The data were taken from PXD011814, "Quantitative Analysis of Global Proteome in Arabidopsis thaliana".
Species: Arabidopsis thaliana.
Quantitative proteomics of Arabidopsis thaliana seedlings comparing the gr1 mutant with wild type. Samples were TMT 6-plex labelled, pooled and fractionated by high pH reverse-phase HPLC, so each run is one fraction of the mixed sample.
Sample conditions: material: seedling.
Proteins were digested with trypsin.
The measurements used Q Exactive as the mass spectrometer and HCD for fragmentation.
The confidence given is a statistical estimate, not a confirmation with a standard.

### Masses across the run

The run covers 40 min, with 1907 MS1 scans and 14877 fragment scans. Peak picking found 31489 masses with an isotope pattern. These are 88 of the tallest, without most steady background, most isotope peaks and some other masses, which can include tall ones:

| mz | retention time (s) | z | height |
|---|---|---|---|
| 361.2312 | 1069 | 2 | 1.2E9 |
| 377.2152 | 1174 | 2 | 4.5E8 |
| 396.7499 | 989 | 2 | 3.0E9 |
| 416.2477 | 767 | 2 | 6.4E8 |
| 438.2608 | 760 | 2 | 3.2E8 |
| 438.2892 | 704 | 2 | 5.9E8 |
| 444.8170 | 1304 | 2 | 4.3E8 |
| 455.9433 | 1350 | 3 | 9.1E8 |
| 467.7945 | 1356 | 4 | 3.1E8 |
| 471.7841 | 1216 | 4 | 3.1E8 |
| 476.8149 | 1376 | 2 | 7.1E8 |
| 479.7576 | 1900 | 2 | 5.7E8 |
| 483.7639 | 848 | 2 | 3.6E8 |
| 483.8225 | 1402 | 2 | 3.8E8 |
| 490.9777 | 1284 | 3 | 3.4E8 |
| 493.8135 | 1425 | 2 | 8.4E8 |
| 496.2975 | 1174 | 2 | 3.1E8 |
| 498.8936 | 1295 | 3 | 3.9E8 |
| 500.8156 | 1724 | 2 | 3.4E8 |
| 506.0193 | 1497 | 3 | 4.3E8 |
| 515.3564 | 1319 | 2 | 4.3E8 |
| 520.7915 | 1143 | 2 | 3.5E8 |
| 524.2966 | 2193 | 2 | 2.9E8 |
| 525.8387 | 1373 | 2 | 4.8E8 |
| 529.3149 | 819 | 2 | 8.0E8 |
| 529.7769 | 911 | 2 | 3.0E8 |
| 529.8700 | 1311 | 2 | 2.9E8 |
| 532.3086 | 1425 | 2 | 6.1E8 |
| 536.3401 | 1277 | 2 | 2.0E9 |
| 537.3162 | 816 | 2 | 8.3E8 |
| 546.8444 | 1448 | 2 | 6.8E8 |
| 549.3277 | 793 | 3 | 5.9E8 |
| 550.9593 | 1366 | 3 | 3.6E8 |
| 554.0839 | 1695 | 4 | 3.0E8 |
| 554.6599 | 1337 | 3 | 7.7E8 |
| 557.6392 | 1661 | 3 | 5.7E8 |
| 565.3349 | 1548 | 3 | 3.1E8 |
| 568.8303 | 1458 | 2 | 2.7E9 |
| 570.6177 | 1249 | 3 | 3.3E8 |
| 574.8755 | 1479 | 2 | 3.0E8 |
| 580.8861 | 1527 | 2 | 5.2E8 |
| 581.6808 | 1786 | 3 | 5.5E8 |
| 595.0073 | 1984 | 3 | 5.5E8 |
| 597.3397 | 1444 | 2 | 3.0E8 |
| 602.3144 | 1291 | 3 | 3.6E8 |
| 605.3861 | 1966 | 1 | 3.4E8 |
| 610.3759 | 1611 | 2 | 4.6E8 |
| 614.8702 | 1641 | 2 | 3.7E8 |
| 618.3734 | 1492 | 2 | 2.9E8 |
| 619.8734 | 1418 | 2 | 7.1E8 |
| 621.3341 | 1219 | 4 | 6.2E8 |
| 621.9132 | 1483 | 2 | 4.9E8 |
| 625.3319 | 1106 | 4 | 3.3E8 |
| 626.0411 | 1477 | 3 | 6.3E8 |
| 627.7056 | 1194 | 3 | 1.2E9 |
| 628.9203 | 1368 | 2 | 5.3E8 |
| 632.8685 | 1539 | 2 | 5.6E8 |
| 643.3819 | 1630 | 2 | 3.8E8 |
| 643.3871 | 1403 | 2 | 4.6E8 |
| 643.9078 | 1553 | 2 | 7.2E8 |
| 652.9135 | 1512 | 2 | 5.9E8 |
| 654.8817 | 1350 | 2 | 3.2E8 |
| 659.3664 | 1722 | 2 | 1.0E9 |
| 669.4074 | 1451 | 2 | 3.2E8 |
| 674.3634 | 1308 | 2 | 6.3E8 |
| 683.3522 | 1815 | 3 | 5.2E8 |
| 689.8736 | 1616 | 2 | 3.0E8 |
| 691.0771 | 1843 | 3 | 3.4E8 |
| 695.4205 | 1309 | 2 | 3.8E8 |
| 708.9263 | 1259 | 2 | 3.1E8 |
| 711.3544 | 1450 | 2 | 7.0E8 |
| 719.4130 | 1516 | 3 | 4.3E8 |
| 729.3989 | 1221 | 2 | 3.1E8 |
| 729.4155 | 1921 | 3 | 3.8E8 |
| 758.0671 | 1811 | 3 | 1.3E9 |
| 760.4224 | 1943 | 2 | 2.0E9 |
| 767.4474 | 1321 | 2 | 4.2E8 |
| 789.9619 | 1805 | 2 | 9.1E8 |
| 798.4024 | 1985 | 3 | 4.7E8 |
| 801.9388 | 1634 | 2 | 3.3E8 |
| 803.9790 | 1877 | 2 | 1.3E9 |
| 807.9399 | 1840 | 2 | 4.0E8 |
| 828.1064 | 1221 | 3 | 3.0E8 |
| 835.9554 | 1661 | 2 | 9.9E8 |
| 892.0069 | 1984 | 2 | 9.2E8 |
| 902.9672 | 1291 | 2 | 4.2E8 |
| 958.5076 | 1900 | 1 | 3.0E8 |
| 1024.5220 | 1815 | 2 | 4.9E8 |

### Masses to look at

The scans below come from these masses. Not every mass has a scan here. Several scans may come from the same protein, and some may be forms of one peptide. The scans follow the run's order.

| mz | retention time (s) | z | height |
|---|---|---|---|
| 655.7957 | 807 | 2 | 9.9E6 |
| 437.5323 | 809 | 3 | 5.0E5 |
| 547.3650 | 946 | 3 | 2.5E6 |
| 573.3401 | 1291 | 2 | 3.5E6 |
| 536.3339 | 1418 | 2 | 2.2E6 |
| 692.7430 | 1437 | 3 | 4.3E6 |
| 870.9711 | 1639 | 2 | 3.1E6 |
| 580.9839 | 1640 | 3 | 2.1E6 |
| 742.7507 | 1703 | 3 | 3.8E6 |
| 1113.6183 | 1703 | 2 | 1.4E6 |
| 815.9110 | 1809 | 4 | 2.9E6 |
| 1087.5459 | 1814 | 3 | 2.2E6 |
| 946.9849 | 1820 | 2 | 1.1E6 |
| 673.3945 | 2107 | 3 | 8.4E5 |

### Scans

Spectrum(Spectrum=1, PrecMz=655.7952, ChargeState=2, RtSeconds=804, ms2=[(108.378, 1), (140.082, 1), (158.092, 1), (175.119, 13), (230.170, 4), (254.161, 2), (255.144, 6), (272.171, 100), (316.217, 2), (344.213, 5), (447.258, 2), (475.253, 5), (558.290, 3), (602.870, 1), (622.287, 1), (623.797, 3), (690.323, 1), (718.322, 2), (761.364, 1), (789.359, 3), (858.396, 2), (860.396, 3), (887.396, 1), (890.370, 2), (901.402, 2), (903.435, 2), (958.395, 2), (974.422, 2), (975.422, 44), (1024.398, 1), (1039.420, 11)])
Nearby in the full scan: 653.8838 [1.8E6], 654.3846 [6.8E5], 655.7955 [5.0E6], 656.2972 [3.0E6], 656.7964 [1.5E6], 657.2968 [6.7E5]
Ions assigned:
y2: 272.171
b7-CH4SO: 975.422
y1: 175.119
b7: 1039.420
y2-NH3: 255.144
b2: 475.253
b1: 344.213
whole tag: 230.170
b6-CH4SO: 860.396
b5-CH4SO: 789.359
precursor-CH4SO++: 623.797
b3-CH4SO: 558.290
y2-H2O: 254.161
b4-CH4SO: 718.322
a2: 447.258
a1: 316.217
y1-NH3: 158.092
b3: 622.287
Sequences that fit:
* [TMT6plex]-NMM[Oxidation]C[Carbamidomethyl]AADPR: 0.98
Protein: Tubulin beta-3 chain (TUBB3, Q9ASR0) (or a close relative)

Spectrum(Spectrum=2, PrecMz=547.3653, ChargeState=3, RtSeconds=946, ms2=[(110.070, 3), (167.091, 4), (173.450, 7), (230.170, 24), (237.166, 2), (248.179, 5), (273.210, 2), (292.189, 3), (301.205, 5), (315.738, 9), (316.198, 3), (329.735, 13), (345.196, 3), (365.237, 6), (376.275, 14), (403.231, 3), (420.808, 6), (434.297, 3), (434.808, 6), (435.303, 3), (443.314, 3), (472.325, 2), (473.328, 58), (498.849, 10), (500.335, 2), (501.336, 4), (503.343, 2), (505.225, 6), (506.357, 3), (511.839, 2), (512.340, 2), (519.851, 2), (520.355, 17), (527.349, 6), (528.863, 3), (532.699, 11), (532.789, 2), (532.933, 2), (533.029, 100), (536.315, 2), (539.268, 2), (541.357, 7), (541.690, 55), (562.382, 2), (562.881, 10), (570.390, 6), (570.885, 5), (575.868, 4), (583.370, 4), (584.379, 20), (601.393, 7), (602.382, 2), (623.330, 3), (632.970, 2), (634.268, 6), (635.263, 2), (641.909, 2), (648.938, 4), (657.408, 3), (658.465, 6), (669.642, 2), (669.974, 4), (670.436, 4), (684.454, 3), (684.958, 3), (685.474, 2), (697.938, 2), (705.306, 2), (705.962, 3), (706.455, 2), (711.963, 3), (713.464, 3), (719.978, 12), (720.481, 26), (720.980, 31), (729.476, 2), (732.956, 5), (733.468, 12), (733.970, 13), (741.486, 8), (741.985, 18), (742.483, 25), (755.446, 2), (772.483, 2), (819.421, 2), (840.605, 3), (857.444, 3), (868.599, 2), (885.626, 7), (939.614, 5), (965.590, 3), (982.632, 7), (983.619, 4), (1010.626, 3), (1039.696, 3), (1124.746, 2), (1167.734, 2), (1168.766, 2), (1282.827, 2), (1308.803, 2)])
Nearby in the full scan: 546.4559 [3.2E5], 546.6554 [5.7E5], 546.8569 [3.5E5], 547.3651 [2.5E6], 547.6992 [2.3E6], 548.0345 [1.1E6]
Ions assigned: -
Sequences that fit: no reliable match

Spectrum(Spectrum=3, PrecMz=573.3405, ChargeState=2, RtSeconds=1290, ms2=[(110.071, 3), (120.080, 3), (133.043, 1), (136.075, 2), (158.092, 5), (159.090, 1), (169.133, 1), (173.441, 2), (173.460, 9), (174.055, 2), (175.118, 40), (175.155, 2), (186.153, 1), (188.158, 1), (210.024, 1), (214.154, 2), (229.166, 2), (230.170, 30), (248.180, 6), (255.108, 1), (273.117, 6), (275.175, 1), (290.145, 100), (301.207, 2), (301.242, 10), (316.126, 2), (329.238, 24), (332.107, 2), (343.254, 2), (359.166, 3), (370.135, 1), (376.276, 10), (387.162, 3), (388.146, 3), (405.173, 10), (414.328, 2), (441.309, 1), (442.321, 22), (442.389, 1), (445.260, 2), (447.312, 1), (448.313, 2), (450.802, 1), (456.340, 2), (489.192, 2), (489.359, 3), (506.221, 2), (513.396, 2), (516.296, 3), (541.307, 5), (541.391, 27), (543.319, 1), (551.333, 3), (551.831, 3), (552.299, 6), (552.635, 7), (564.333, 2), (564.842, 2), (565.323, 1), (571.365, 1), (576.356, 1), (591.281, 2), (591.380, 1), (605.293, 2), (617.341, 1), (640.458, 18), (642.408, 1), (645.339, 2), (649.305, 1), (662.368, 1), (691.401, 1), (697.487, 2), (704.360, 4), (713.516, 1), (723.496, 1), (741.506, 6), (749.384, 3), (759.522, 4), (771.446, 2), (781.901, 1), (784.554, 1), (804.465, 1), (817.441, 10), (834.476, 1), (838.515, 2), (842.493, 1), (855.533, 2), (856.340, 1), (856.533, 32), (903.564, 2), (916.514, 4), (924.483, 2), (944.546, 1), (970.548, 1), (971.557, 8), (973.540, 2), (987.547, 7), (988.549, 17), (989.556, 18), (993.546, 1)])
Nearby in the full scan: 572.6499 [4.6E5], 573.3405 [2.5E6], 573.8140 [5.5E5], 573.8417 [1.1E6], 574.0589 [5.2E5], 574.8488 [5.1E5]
Ions assigned:
y2: 290.145
y1: 175.118
b6: 856.533
whole tag: 230.170
b3: 541.391
b1: 329.238
b2: 442.321
b4: 640.458
y7: 817.441
y3: 405.173
a1: 301.242
b7: 971.557
b5: 741.506
y2-NH3: 273.117
y1-NH3: 158.092
y6: 704.360
y3-NH3: 388.146
y3-H2O: 387.162
a2: 414.328
b6-H2O: 838.515
y5: 605.293
precursor-H2O++: 564.333
y4: 506.221
y4-NH3: 489.192
TN[Deamidated]D internal: 332.107
a3: 513.396
b5-H2O: 723.496
a5: 713.516
Sequences that fit:
* [TMT6plex]-VLVVTN[Deamidated]DR: 0.99
Protein: 3-dehydroquinate synthase, chloroplastic (DHQS, Q8VYV7)

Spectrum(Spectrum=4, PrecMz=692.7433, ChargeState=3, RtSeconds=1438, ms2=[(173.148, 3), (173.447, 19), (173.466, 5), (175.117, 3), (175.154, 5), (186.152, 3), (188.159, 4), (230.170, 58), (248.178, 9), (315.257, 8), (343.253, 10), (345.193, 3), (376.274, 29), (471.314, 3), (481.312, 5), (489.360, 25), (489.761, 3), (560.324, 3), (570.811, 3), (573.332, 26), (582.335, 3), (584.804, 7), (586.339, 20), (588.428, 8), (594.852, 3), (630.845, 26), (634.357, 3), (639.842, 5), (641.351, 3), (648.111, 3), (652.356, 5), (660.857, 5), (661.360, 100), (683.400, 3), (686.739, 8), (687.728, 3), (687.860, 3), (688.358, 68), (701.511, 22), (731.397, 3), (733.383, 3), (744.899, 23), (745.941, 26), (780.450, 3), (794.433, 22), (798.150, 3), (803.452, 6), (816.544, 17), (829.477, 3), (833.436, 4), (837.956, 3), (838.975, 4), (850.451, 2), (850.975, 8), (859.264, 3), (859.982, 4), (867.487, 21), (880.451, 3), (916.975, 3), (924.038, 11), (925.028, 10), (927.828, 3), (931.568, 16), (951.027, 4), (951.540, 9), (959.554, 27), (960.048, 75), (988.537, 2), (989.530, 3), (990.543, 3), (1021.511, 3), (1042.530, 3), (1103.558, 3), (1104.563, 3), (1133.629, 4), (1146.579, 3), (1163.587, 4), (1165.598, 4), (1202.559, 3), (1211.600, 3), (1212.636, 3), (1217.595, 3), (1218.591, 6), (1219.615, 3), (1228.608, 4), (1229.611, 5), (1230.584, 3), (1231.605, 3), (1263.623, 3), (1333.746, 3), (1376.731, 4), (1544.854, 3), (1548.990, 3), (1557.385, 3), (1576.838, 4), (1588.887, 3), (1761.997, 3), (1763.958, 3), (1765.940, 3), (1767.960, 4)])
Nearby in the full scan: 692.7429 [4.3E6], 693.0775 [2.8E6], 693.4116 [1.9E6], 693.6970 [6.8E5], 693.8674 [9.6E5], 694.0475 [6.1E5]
Ions assigned:
b9++: 688.358
whole tag: 230.170
y1: 376.274
y9++: 745.941
b7++: 573.332
b8++: 630.845
y2: 489.360
b10++: 744.899
b11++: 794.433
y4: 701.511
y12++: 867.487
b4: 586.339
y5: 816.544
y6: 931.568
b1: 343.253
b12++: 850.975
a1: 315.257
y3: 588.428
precursor-H2O+++: 686.739
y10++: 803.452
y8: 1133.629
y11++: 838.975
y10-NH3: 1588.887
DK[TMT6plex]S internal: 560.324
b3: 471.314
Sequences that fit:
* [TMT6plex]-IGADK[TMT6plex]SDDDLVIK[TMT6plex]: 0.99
Protein: Methylthioribose kinase (MTK, Q9C6D2)

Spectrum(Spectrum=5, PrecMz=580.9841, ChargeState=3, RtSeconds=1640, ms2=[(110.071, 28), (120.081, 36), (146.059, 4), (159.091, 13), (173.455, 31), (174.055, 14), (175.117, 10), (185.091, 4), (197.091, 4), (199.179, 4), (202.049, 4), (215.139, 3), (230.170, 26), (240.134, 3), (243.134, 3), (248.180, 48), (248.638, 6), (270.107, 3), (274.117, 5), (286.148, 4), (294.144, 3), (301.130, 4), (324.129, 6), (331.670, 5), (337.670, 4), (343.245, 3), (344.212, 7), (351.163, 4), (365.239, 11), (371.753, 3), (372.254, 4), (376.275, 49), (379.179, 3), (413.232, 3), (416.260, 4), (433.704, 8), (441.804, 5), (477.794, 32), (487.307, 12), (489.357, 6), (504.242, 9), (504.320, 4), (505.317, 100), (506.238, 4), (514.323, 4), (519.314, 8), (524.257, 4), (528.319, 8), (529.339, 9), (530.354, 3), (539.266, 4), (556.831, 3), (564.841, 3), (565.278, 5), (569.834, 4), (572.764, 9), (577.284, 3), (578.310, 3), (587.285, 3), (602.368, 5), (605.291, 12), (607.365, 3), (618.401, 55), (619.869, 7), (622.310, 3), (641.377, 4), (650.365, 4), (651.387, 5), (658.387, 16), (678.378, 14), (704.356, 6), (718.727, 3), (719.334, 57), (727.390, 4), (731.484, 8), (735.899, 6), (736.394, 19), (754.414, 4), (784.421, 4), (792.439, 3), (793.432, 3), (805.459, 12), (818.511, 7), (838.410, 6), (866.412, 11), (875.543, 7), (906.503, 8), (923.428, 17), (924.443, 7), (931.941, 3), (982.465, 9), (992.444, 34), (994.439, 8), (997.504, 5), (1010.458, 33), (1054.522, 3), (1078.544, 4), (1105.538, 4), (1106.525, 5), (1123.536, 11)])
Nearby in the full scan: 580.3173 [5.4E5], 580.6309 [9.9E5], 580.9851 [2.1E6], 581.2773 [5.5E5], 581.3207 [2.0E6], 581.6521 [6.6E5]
Ions assigned:
y2: 505.317
b4: 719.334
y3: 618.401
y1: 376.275
immonium F: 120.081
b7-H2O: 992.444
b7: 1010.458
whole tag: 230.170
b6: 923.428
y2-H2O: 487.307
b3: 605.291
b8: 1123.536
a7: 982.465
b2: 504.242
y4: 731.484
b1: 344.212
y5: 818.511
y6: 875.543
b8-H2O: 1105.538
IE-CO internal: 215.139
b3-H2O: 587.285
IE internal: 243.134
Sequences that fit:
* [TMT6plex]-NC[Carbamidomethyl]TNFGSLIEK[TMT6plex]: 0.99
Protein: Uncharacterized protein At2g46100 (O82358)

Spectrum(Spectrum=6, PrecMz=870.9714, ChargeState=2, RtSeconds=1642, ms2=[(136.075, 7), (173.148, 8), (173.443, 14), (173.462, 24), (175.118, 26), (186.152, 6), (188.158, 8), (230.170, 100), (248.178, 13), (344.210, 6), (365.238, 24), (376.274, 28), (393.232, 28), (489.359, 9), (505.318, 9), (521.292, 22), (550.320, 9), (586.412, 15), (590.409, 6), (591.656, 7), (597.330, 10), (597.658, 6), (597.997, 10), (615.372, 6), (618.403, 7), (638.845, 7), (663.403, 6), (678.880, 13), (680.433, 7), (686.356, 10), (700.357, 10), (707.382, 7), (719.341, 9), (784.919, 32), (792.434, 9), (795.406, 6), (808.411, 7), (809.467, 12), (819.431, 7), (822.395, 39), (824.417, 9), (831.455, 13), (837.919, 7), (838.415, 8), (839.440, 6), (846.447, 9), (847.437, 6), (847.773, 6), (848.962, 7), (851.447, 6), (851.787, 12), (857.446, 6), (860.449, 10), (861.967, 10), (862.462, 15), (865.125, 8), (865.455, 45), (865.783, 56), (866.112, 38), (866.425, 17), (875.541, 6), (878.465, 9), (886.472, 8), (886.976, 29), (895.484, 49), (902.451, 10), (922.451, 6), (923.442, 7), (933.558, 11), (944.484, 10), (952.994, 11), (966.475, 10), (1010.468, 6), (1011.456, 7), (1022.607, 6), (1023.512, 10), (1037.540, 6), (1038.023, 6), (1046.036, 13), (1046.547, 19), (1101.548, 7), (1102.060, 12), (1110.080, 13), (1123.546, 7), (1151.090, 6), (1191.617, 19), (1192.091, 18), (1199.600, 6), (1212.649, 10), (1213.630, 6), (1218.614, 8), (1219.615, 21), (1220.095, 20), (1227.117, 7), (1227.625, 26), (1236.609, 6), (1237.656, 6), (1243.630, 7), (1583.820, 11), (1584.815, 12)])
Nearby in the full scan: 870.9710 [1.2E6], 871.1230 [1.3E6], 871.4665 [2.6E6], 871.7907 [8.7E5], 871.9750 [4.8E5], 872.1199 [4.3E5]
The same neutral mass as scan 5, at another charge and at about the same time. Recurring here: that scan's b4, b6, b7, b8, y1, y2, y3 and y6.
Ions assigned:
whole tag: 230.170
y1: 376.274
b9-NH3: 1219.615
precursor-NH3++: 862.462
precursor-H2O++: 861.967
y2: 505.318
b4: 719.341
b9-H2O: 1218.614
b8: 1123.546
b6: 923.442
y3: 618.403
y6: 875.541
y7: 1022.607
b7: 1010.468
b1: 344.210
b9: 1236.609
Sequences that fit:
* [TMT6plex]-NC[Carbamidomethyl]TNFGSLIEK[TMT6plex]: 0.90
Protein: Uncharacterized protein At2g46100 (O82358)

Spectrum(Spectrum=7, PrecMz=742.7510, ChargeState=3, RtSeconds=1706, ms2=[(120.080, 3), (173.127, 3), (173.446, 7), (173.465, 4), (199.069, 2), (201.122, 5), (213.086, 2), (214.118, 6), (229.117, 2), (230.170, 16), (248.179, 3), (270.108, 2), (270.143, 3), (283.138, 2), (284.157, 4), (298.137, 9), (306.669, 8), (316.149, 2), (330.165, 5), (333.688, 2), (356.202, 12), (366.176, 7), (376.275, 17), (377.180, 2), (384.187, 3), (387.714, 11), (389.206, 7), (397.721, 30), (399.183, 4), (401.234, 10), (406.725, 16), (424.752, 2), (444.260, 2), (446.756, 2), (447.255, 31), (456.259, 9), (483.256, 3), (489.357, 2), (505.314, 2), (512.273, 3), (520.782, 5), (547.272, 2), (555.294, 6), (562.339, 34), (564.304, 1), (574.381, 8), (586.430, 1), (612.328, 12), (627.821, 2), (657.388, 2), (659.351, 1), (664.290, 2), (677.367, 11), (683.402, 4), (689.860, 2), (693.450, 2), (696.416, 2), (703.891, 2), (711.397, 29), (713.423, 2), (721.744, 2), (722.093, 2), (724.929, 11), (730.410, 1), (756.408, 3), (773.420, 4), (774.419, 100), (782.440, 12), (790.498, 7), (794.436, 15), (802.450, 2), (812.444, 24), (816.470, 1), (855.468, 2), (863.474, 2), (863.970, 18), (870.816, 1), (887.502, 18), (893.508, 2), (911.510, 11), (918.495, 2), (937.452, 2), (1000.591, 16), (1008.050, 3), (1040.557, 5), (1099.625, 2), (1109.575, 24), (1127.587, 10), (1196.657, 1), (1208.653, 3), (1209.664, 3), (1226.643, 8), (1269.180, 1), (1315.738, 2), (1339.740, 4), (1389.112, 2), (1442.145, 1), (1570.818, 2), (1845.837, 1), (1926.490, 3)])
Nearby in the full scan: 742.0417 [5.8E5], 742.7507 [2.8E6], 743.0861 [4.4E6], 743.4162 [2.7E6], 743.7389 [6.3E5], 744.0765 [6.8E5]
Ions assigned:
y5: 774.419
y3: 562.339
b5: 711.397
b9-H2O: 1109.575
b6: 812.444
y6: 887.502
y1: 376.275
whole tag: 230.170
y7: 1000.591
b6-H2O: 794.436
b4: 612.328
b7: 911.510
y4: 677.367
y5++: 387.714
b2: 401.234
b9: 1127.587
VES-H2O internal: 298.137
NV internal: 214.118
VT internal: 201.122
b8: 1040.557
TVE internal: 330.165
a5: 683.402
b11: 1339.740
b10-H2O isotope: 1209.664
VT-CO internal: 173.127
y5-H2O: 756.408
b10-H2O: 1208.653
y10: 1315.738
VES internal: 316.149
PD internal: 213.086
VE internal: 229.117
y2: 505.314
PDG internal: 270.108
b7-H2O: 893.508
y6++: 444.260
y4-H2O: 659.351
Sequences that fit:
* [TMT6plex]-GNPNVTVESVILPDGEK[TMT6plex]: 0.99
Protein: 3-dehydroquinate synthase, chloroplastic (DHQS, Q8VYV7)

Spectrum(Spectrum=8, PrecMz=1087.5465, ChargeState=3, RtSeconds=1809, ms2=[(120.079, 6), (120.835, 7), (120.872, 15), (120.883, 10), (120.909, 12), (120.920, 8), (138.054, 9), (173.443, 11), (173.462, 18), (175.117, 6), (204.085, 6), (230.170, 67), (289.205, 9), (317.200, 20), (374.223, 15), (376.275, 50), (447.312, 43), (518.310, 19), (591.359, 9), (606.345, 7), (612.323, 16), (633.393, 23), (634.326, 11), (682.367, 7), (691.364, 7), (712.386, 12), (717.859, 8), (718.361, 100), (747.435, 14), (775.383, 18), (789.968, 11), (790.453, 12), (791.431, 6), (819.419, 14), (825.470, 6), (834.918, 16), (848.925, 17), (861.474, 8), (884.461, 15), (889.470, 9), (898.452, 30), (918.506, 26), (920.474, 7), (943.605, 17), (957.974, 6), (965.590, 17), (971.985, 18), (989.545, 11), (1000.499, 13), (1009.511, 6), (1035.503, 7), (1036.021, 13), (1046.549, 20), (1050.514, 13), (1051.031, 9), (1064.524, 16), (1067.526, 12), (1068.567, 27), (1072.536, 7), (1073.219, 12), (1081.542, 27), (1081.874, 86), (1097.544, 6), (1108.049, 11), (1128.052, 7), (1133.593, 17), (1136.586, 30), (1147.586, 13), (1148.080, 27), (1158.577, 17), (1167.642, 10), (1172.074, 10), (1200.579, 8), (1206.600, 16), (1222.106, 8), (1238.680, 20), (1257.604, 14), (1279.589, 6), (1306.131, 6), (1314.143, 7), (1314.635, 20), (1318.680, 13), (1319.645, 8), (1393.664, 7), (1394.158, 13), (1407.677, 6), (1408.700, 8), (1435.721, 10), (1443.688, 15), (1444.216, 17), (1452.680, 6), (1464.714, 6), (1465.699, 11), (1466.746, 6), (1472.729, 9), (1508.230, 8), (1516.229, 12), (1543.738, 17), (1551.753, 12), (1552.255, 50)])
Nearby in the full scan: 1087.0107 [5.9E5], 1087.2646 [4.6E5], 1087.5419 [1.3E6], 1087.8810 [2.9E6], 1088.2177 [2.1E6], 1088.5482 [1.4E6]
Ions assigned:
b11++: 718.361
precursor-NH3+++: 1081.874
whole tag: 230.170
y1: 376.275
y2: 447.312
b14++: 898.452
precursor-H2O+++: 1081.542
y6: 918.506
y3: 633.393
b1: 317.200
b23++: 1314.635
y8: 1046.549
b12++: 775.383
b15++: 971.985
b13++: 848.925
y24++: 1444.216
y9: 1133.593
b17++: 1064.524
b9++: 612.323
b9-NH3: 1206.600
b2: 374.223
y4: 747.435
b22++: 1257.604
b6: 819.419
y11: 1318.680
b8-NH3: 1050.514
b16++: 1000.499
b8: 1067.526
b18++: 1108.049
y7: 989.545
b11: 1435.721
b20++: 1172.074
a1: 289.205
y25++: 1472.729
y5: 861.474
b21++: 1200.579
b7: 920.474
y22++: 1314.143
b5: 691.364
b19-NH3++: 1128.052
b24++: 1407.677
y18++: 1097.544
immonium F: 120.079
b23-NH3++: 1306.131
a6: 791.431
Sequences that fit:
* [TMT6plex]-SGPYGQTFRPDNFVFGQSGAGNNWAK[TMT6plex]: 0.99
Protein: Tubulin beta-3 chain (TUBB3, Q9ASR0)

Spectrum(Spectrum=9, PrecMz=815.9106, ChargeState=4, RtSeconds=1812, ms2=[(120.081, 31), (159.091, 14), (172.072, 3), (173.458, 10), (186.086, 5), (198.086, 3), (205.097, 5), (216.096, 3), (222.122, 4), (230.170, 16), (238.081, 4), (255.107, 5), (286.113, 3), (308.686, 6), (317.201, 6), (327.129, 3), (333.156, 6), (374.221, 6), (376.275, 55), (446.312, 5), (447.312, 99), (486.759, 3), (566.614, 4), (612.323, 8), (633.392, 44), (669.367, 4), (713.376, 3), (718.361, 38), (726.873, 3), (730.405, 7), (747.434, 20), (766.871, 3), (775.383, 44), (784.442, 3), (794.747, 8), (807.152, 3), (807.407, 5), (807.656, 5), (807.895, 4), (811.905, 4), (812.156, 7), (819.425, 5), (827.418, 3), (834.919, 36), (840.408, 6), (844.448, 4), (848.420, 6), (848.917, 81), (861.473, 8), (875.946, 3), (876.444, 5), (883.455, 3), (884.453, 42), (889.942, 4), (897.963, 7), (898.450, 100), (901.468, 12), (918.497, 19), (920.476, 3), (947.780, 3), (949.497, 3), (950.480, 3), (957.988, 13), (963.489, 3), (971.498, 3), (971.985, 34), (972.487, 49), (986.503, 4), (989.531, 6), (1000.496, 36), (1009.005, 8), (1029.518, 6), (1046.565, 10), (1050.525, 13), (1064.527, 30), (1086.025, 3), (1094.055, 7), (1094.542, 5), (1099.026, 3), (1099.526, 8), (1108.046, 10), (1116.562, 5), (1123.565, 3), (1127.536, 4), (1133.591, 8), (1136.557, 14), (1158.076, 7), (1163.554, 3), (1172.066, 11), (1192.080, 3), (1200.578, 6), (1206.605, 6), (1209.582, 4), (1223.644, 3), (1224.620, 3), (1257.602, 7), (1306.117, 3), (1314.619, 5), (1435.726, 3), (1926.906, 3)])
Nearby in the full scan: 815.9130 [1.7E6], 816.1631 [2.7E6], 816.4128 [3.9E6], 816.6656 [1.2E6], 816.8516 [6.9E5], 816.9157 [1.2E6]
The same neutral mass as scan 8, at another charge and at about the same time. The peaks in common include that scan's y2, y3, y4, y5, y6, y7, y8 and y9.
Ions assigned:
b14++: 898.450
y2: 447.312
b13++: 848.917
y1: 376.275
b15++ isotope: 972.487
y3: 633.392
b12++: 775.383
b11++: 718.361
b16++: 1000.496
b15++: 971.985
immonium F: 120.081
b17++: 1064.527
y4: 747.434
y6: 918.497
whole tag: 230.170
b19++: 1136.557
immonium W: 159.091
y6-NH3: 901.468
b20++: 1172.066
y8: 1046.565
b18++: 1108.046
y9: 1133.591
b18-NH3++: 1099.526
y5: 861.473
b9++: 612.323
y4-NH3: 730.405
b22++: 1257.602
b2: 374.221
FGQ internal: 333.156
b21++: 1200.578
y8-NH3: 1029.518
b1: 317.201
b9-NH3: 1206.605
b13-NH3++: 840.408
y3-NH3++: 308.686
y7: 989.531
y22+++: 876.444
y9-NH3: 1116.562
FG internal: 205.097
b6: 819.425
b23++: 1314.619
GQ internal: 186.086
b19-H2O++: 1127.536
b14-NH3++: 889.942
y5-NH3: 844.448
b9: 1223.644
QS internal: 216.096
b11: 1435.726
GNN internal: 286.113
b18-H2O++: 1099.026
b7: 920.476
b23-NH3++: 1306.117
PDN internal: 327.129
QS-H2O internal: 198.086
b21-NH3++: 1192.080
b20-NH3++: 1163.554
y7-NH3++: 486.759
b12-NH3++: 766.871
GN internal: 172.072
Sequences that fit:
* [TMT6plex]-SGPYGQTFRPDNFVFGQSGAGNNWAK[TMT6plex]: 0.99
Protein: Tubulin beta-3 chain (TUBB3, Q9ASR0)

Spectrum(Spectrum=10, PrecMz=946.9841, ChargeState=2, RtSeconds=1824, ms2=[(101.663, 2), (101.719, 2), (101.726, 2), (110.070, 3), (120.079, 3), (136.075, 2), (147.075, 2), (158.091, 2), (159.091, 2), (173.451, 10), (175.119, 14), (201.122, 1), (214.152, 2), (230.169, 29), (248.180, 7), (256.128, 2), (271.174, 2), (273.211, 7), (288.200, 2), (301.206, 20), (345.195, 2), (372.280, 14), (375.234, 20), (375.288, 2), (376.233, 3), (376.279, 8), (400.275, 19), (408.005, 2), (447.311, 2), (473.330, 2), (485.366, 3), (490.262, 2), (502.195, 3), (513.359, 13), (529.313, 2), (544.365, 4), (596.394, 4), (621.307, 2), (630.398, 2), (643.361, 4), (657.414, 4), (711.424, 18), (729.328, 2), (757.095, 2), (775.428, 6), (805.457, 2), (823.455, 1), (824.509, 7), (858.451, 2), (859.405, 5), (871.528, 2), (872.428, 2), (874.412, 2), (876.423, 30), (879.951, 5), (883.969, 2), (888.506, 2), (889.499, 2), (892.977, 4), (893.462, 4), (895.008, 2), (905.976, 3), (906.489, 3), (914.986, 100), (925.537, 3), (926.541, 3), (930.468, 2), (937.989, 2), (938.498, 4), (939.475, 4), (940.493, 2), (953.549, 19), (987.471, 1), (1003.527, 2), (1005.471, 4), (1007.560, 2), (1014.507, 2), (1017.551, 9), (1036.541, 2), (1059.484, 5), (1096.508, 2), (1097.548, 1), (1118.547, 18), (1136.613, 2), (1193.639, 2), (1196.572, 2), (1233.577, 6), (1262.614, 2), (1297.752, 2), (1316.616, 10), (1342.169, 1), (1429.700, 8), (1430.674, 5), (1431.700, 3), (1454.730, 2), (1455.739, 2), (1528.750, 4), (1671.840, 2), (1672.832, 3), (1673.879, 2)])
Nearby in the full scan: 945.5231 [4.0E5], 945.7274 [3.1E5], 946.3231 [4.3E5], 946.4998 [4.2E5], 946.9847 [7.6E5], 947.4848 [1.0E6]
Ions assigned:
precursor-CH4SO++: 914.986
y8: 876.423
whole tag: 230.169
b1: 301.206
y3: 375.234
b2: 400.275
b7-CH4SO: 953.549
b5-CH4SO: 711.424
y10: 1118.547
a2: 372.280
y1: 175.119
b3: 513.359
y12-CH4SO: 1316.616
b7: 1017.551
y13-CH4SO: 1429.700
a1: 273.211
b6-CH4SO: 824.509
y11: 1233.577
b5: 775.428
y8-NH3: 859.405
y9: 1005.471
b4-CH4SO: 596.394
PGTMD internal: 502.195
a3: 485.366
b6: 888.506
y4: 490.262
y1-NH3: 158.091
y5: 621.307
y2: 288.200
b12-CH4SO isotope: 1455.739
precursor-H2O++: 937.989
b12-CH4SO: 1454.730
y2-NH3: 271.174
PGT internal: 256.128
Sequences that fit:
* [TMT6plex]-AVLM[Oxidation]DLEPGTMDSLR: 0.60
* [TMT6plex]-AVLM[Oxidation]DLEPGTMDSIR: 0.35
These differ only by I and L, which have the same mass.
Protein: Tubulin beta-3 chain (TUBB3, Q9ASR0) (or a close relative)

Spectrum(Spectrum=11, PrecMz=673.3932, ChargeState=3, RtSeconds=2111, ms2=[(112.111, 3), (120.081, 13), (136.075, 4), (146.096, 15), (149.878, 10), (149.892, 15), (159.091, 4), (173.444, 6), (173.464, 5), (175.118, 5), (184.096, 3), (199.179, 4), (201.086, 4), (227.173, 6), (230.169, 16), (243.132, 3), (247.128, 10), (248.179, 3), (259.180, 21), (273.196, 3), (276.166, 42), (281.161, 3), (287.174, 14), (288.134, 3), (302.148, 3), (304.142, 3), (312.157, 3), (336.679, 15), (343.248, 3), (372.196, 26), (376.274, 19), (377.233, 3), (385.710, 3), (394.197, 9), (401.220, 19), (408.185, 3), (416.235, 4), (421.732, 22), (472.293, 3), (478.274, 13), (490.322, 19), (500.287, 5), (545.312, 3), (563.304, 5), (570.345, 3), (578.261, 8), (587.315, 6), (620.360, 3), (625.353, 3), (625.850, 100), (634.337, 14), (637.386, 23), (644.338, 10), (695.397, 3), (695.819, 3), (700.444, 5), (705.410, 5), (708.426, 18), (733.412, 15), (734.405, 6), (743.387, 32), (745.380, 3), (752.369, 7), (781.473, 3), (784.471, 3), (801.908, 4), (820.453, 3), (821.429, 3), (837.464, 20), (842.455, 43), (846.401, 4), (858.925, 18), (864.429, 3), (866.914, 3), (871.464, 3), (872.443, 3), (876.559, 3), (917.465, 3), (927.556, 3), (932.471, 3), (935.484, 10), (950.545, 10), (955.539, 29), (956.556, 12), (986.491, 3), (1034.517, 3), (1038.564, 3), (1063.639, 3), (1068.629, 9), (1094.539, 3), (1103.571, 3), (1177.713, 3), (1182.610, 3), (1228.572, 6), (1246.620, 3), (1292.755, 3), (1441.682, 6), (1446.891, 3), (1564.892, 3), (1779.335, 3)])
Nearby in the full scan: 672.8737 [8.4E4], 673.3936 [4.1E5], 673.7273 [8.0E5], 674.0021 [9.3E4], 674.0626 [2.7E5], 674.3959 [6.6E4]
Ions assigned:
b6: 842.455
b5: 743.387
b7: 955.539
y3: 637.386
y5: 837.464
y1: 376.274
y2: 490.322
y4: 708.426
whole tag: 230.169
immonium F: 120.081
y6: 950.545
b8: 1068.629
b2: 416.235
y3-NH3: 620.360
y5-NH3: 820.453
b10-H2O: 1292.755
y7: 1063.639
Sequences that fit:
* [TMT6plex]-ADQQAVLLLEAFNK[TMT6plex]: 0.99
Protein: LUC7 related protein (UNE6, A0A1I9LRM4)

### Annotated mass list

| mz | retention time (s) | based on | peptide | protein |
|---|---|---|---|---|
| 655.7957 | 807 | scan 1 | [TMT6plex]-NMM[Oxidation]C[Carbamidomethyl]AADPR | TUBB3 (or a close relative) |
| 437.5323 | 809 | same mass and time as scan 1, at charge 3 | [TMT6plex]-NMM[Oxidation]C[Carbamidomethyl]AADPR | TUBB3 (or a close relative) |
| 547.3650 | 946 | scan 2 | unknown | - |
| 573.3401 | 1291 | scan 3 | [TMT6plex]-VLVVTN[Deamidated]DR | DHQS |
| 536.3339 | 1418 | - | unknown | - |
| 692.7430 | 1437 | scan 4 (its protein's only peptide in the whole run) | [TMT6plex]-IGADK[TMT6plex]SDDDLVIK[TMT6plex] | MTK (rests on one peptide) |
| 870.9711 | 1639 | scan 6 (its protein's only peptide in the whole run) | [TMT6plex]-NC[Carbamidomethyl]TNFGSLIEK[TMT6plex] | Uncharacterized protein At2g46100 (O82358) (rests on one peptide) |
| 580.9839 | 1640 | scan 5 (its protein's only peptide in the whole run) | [TMT6plex]-NC[Carbamidomethyl]TNFGSLIEK[TMT6plex] | Uncharacterized protein At2g46100 (O82358) (rests on one peptide) |
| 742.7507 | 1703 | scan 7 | [TMT6plex]-GNPNVTVESVILPDGEK[TMT6plex] | DHQS |
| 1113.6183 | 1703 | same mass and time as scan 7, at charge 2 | [TMT6plex]-GNPNVTVESVILPDGEK[TMT6plex] | DHQS |
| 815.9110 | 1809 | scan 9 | [TMT6plex]-SGPYGQTFRPDNFVFGQSGAGNNWAK[TMT6plex] | TUBB3 |
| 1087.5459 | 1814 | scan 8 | [TMT6plex]-SGPYGQTFRPDNFVFGQSGAGNNWAK[TMT6plex] | TUBB3 |
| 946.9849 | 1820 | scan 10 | [TMT6plex]-AVLM[Oxidation]DLEPGTMDSLR (I or L uncertain) | TUBB3 (or a close relative) |
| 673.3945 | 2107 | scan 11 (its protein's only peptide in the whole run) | [TMT6plex]-ADQQAVLLLEAFNK[TMT6plex] | UNE6 (rests on one peptide) |

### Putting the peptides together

- Scans 1, 8, 9 and 10: 3 peptides of Tubulin beta-3 chain (TUBB3, Q9ASR0). These scans cover residues 63-103 and 298-306 of its 450 residues. 2 of the peptides could also come from a close relative.
- Scans 3 and 7: 2 peptides of 3-dehydroquinate synthase, chloroplastic (DHQS, Q8VYV7). These scans cover residues 114-121 and 137-153 of its 442 residues.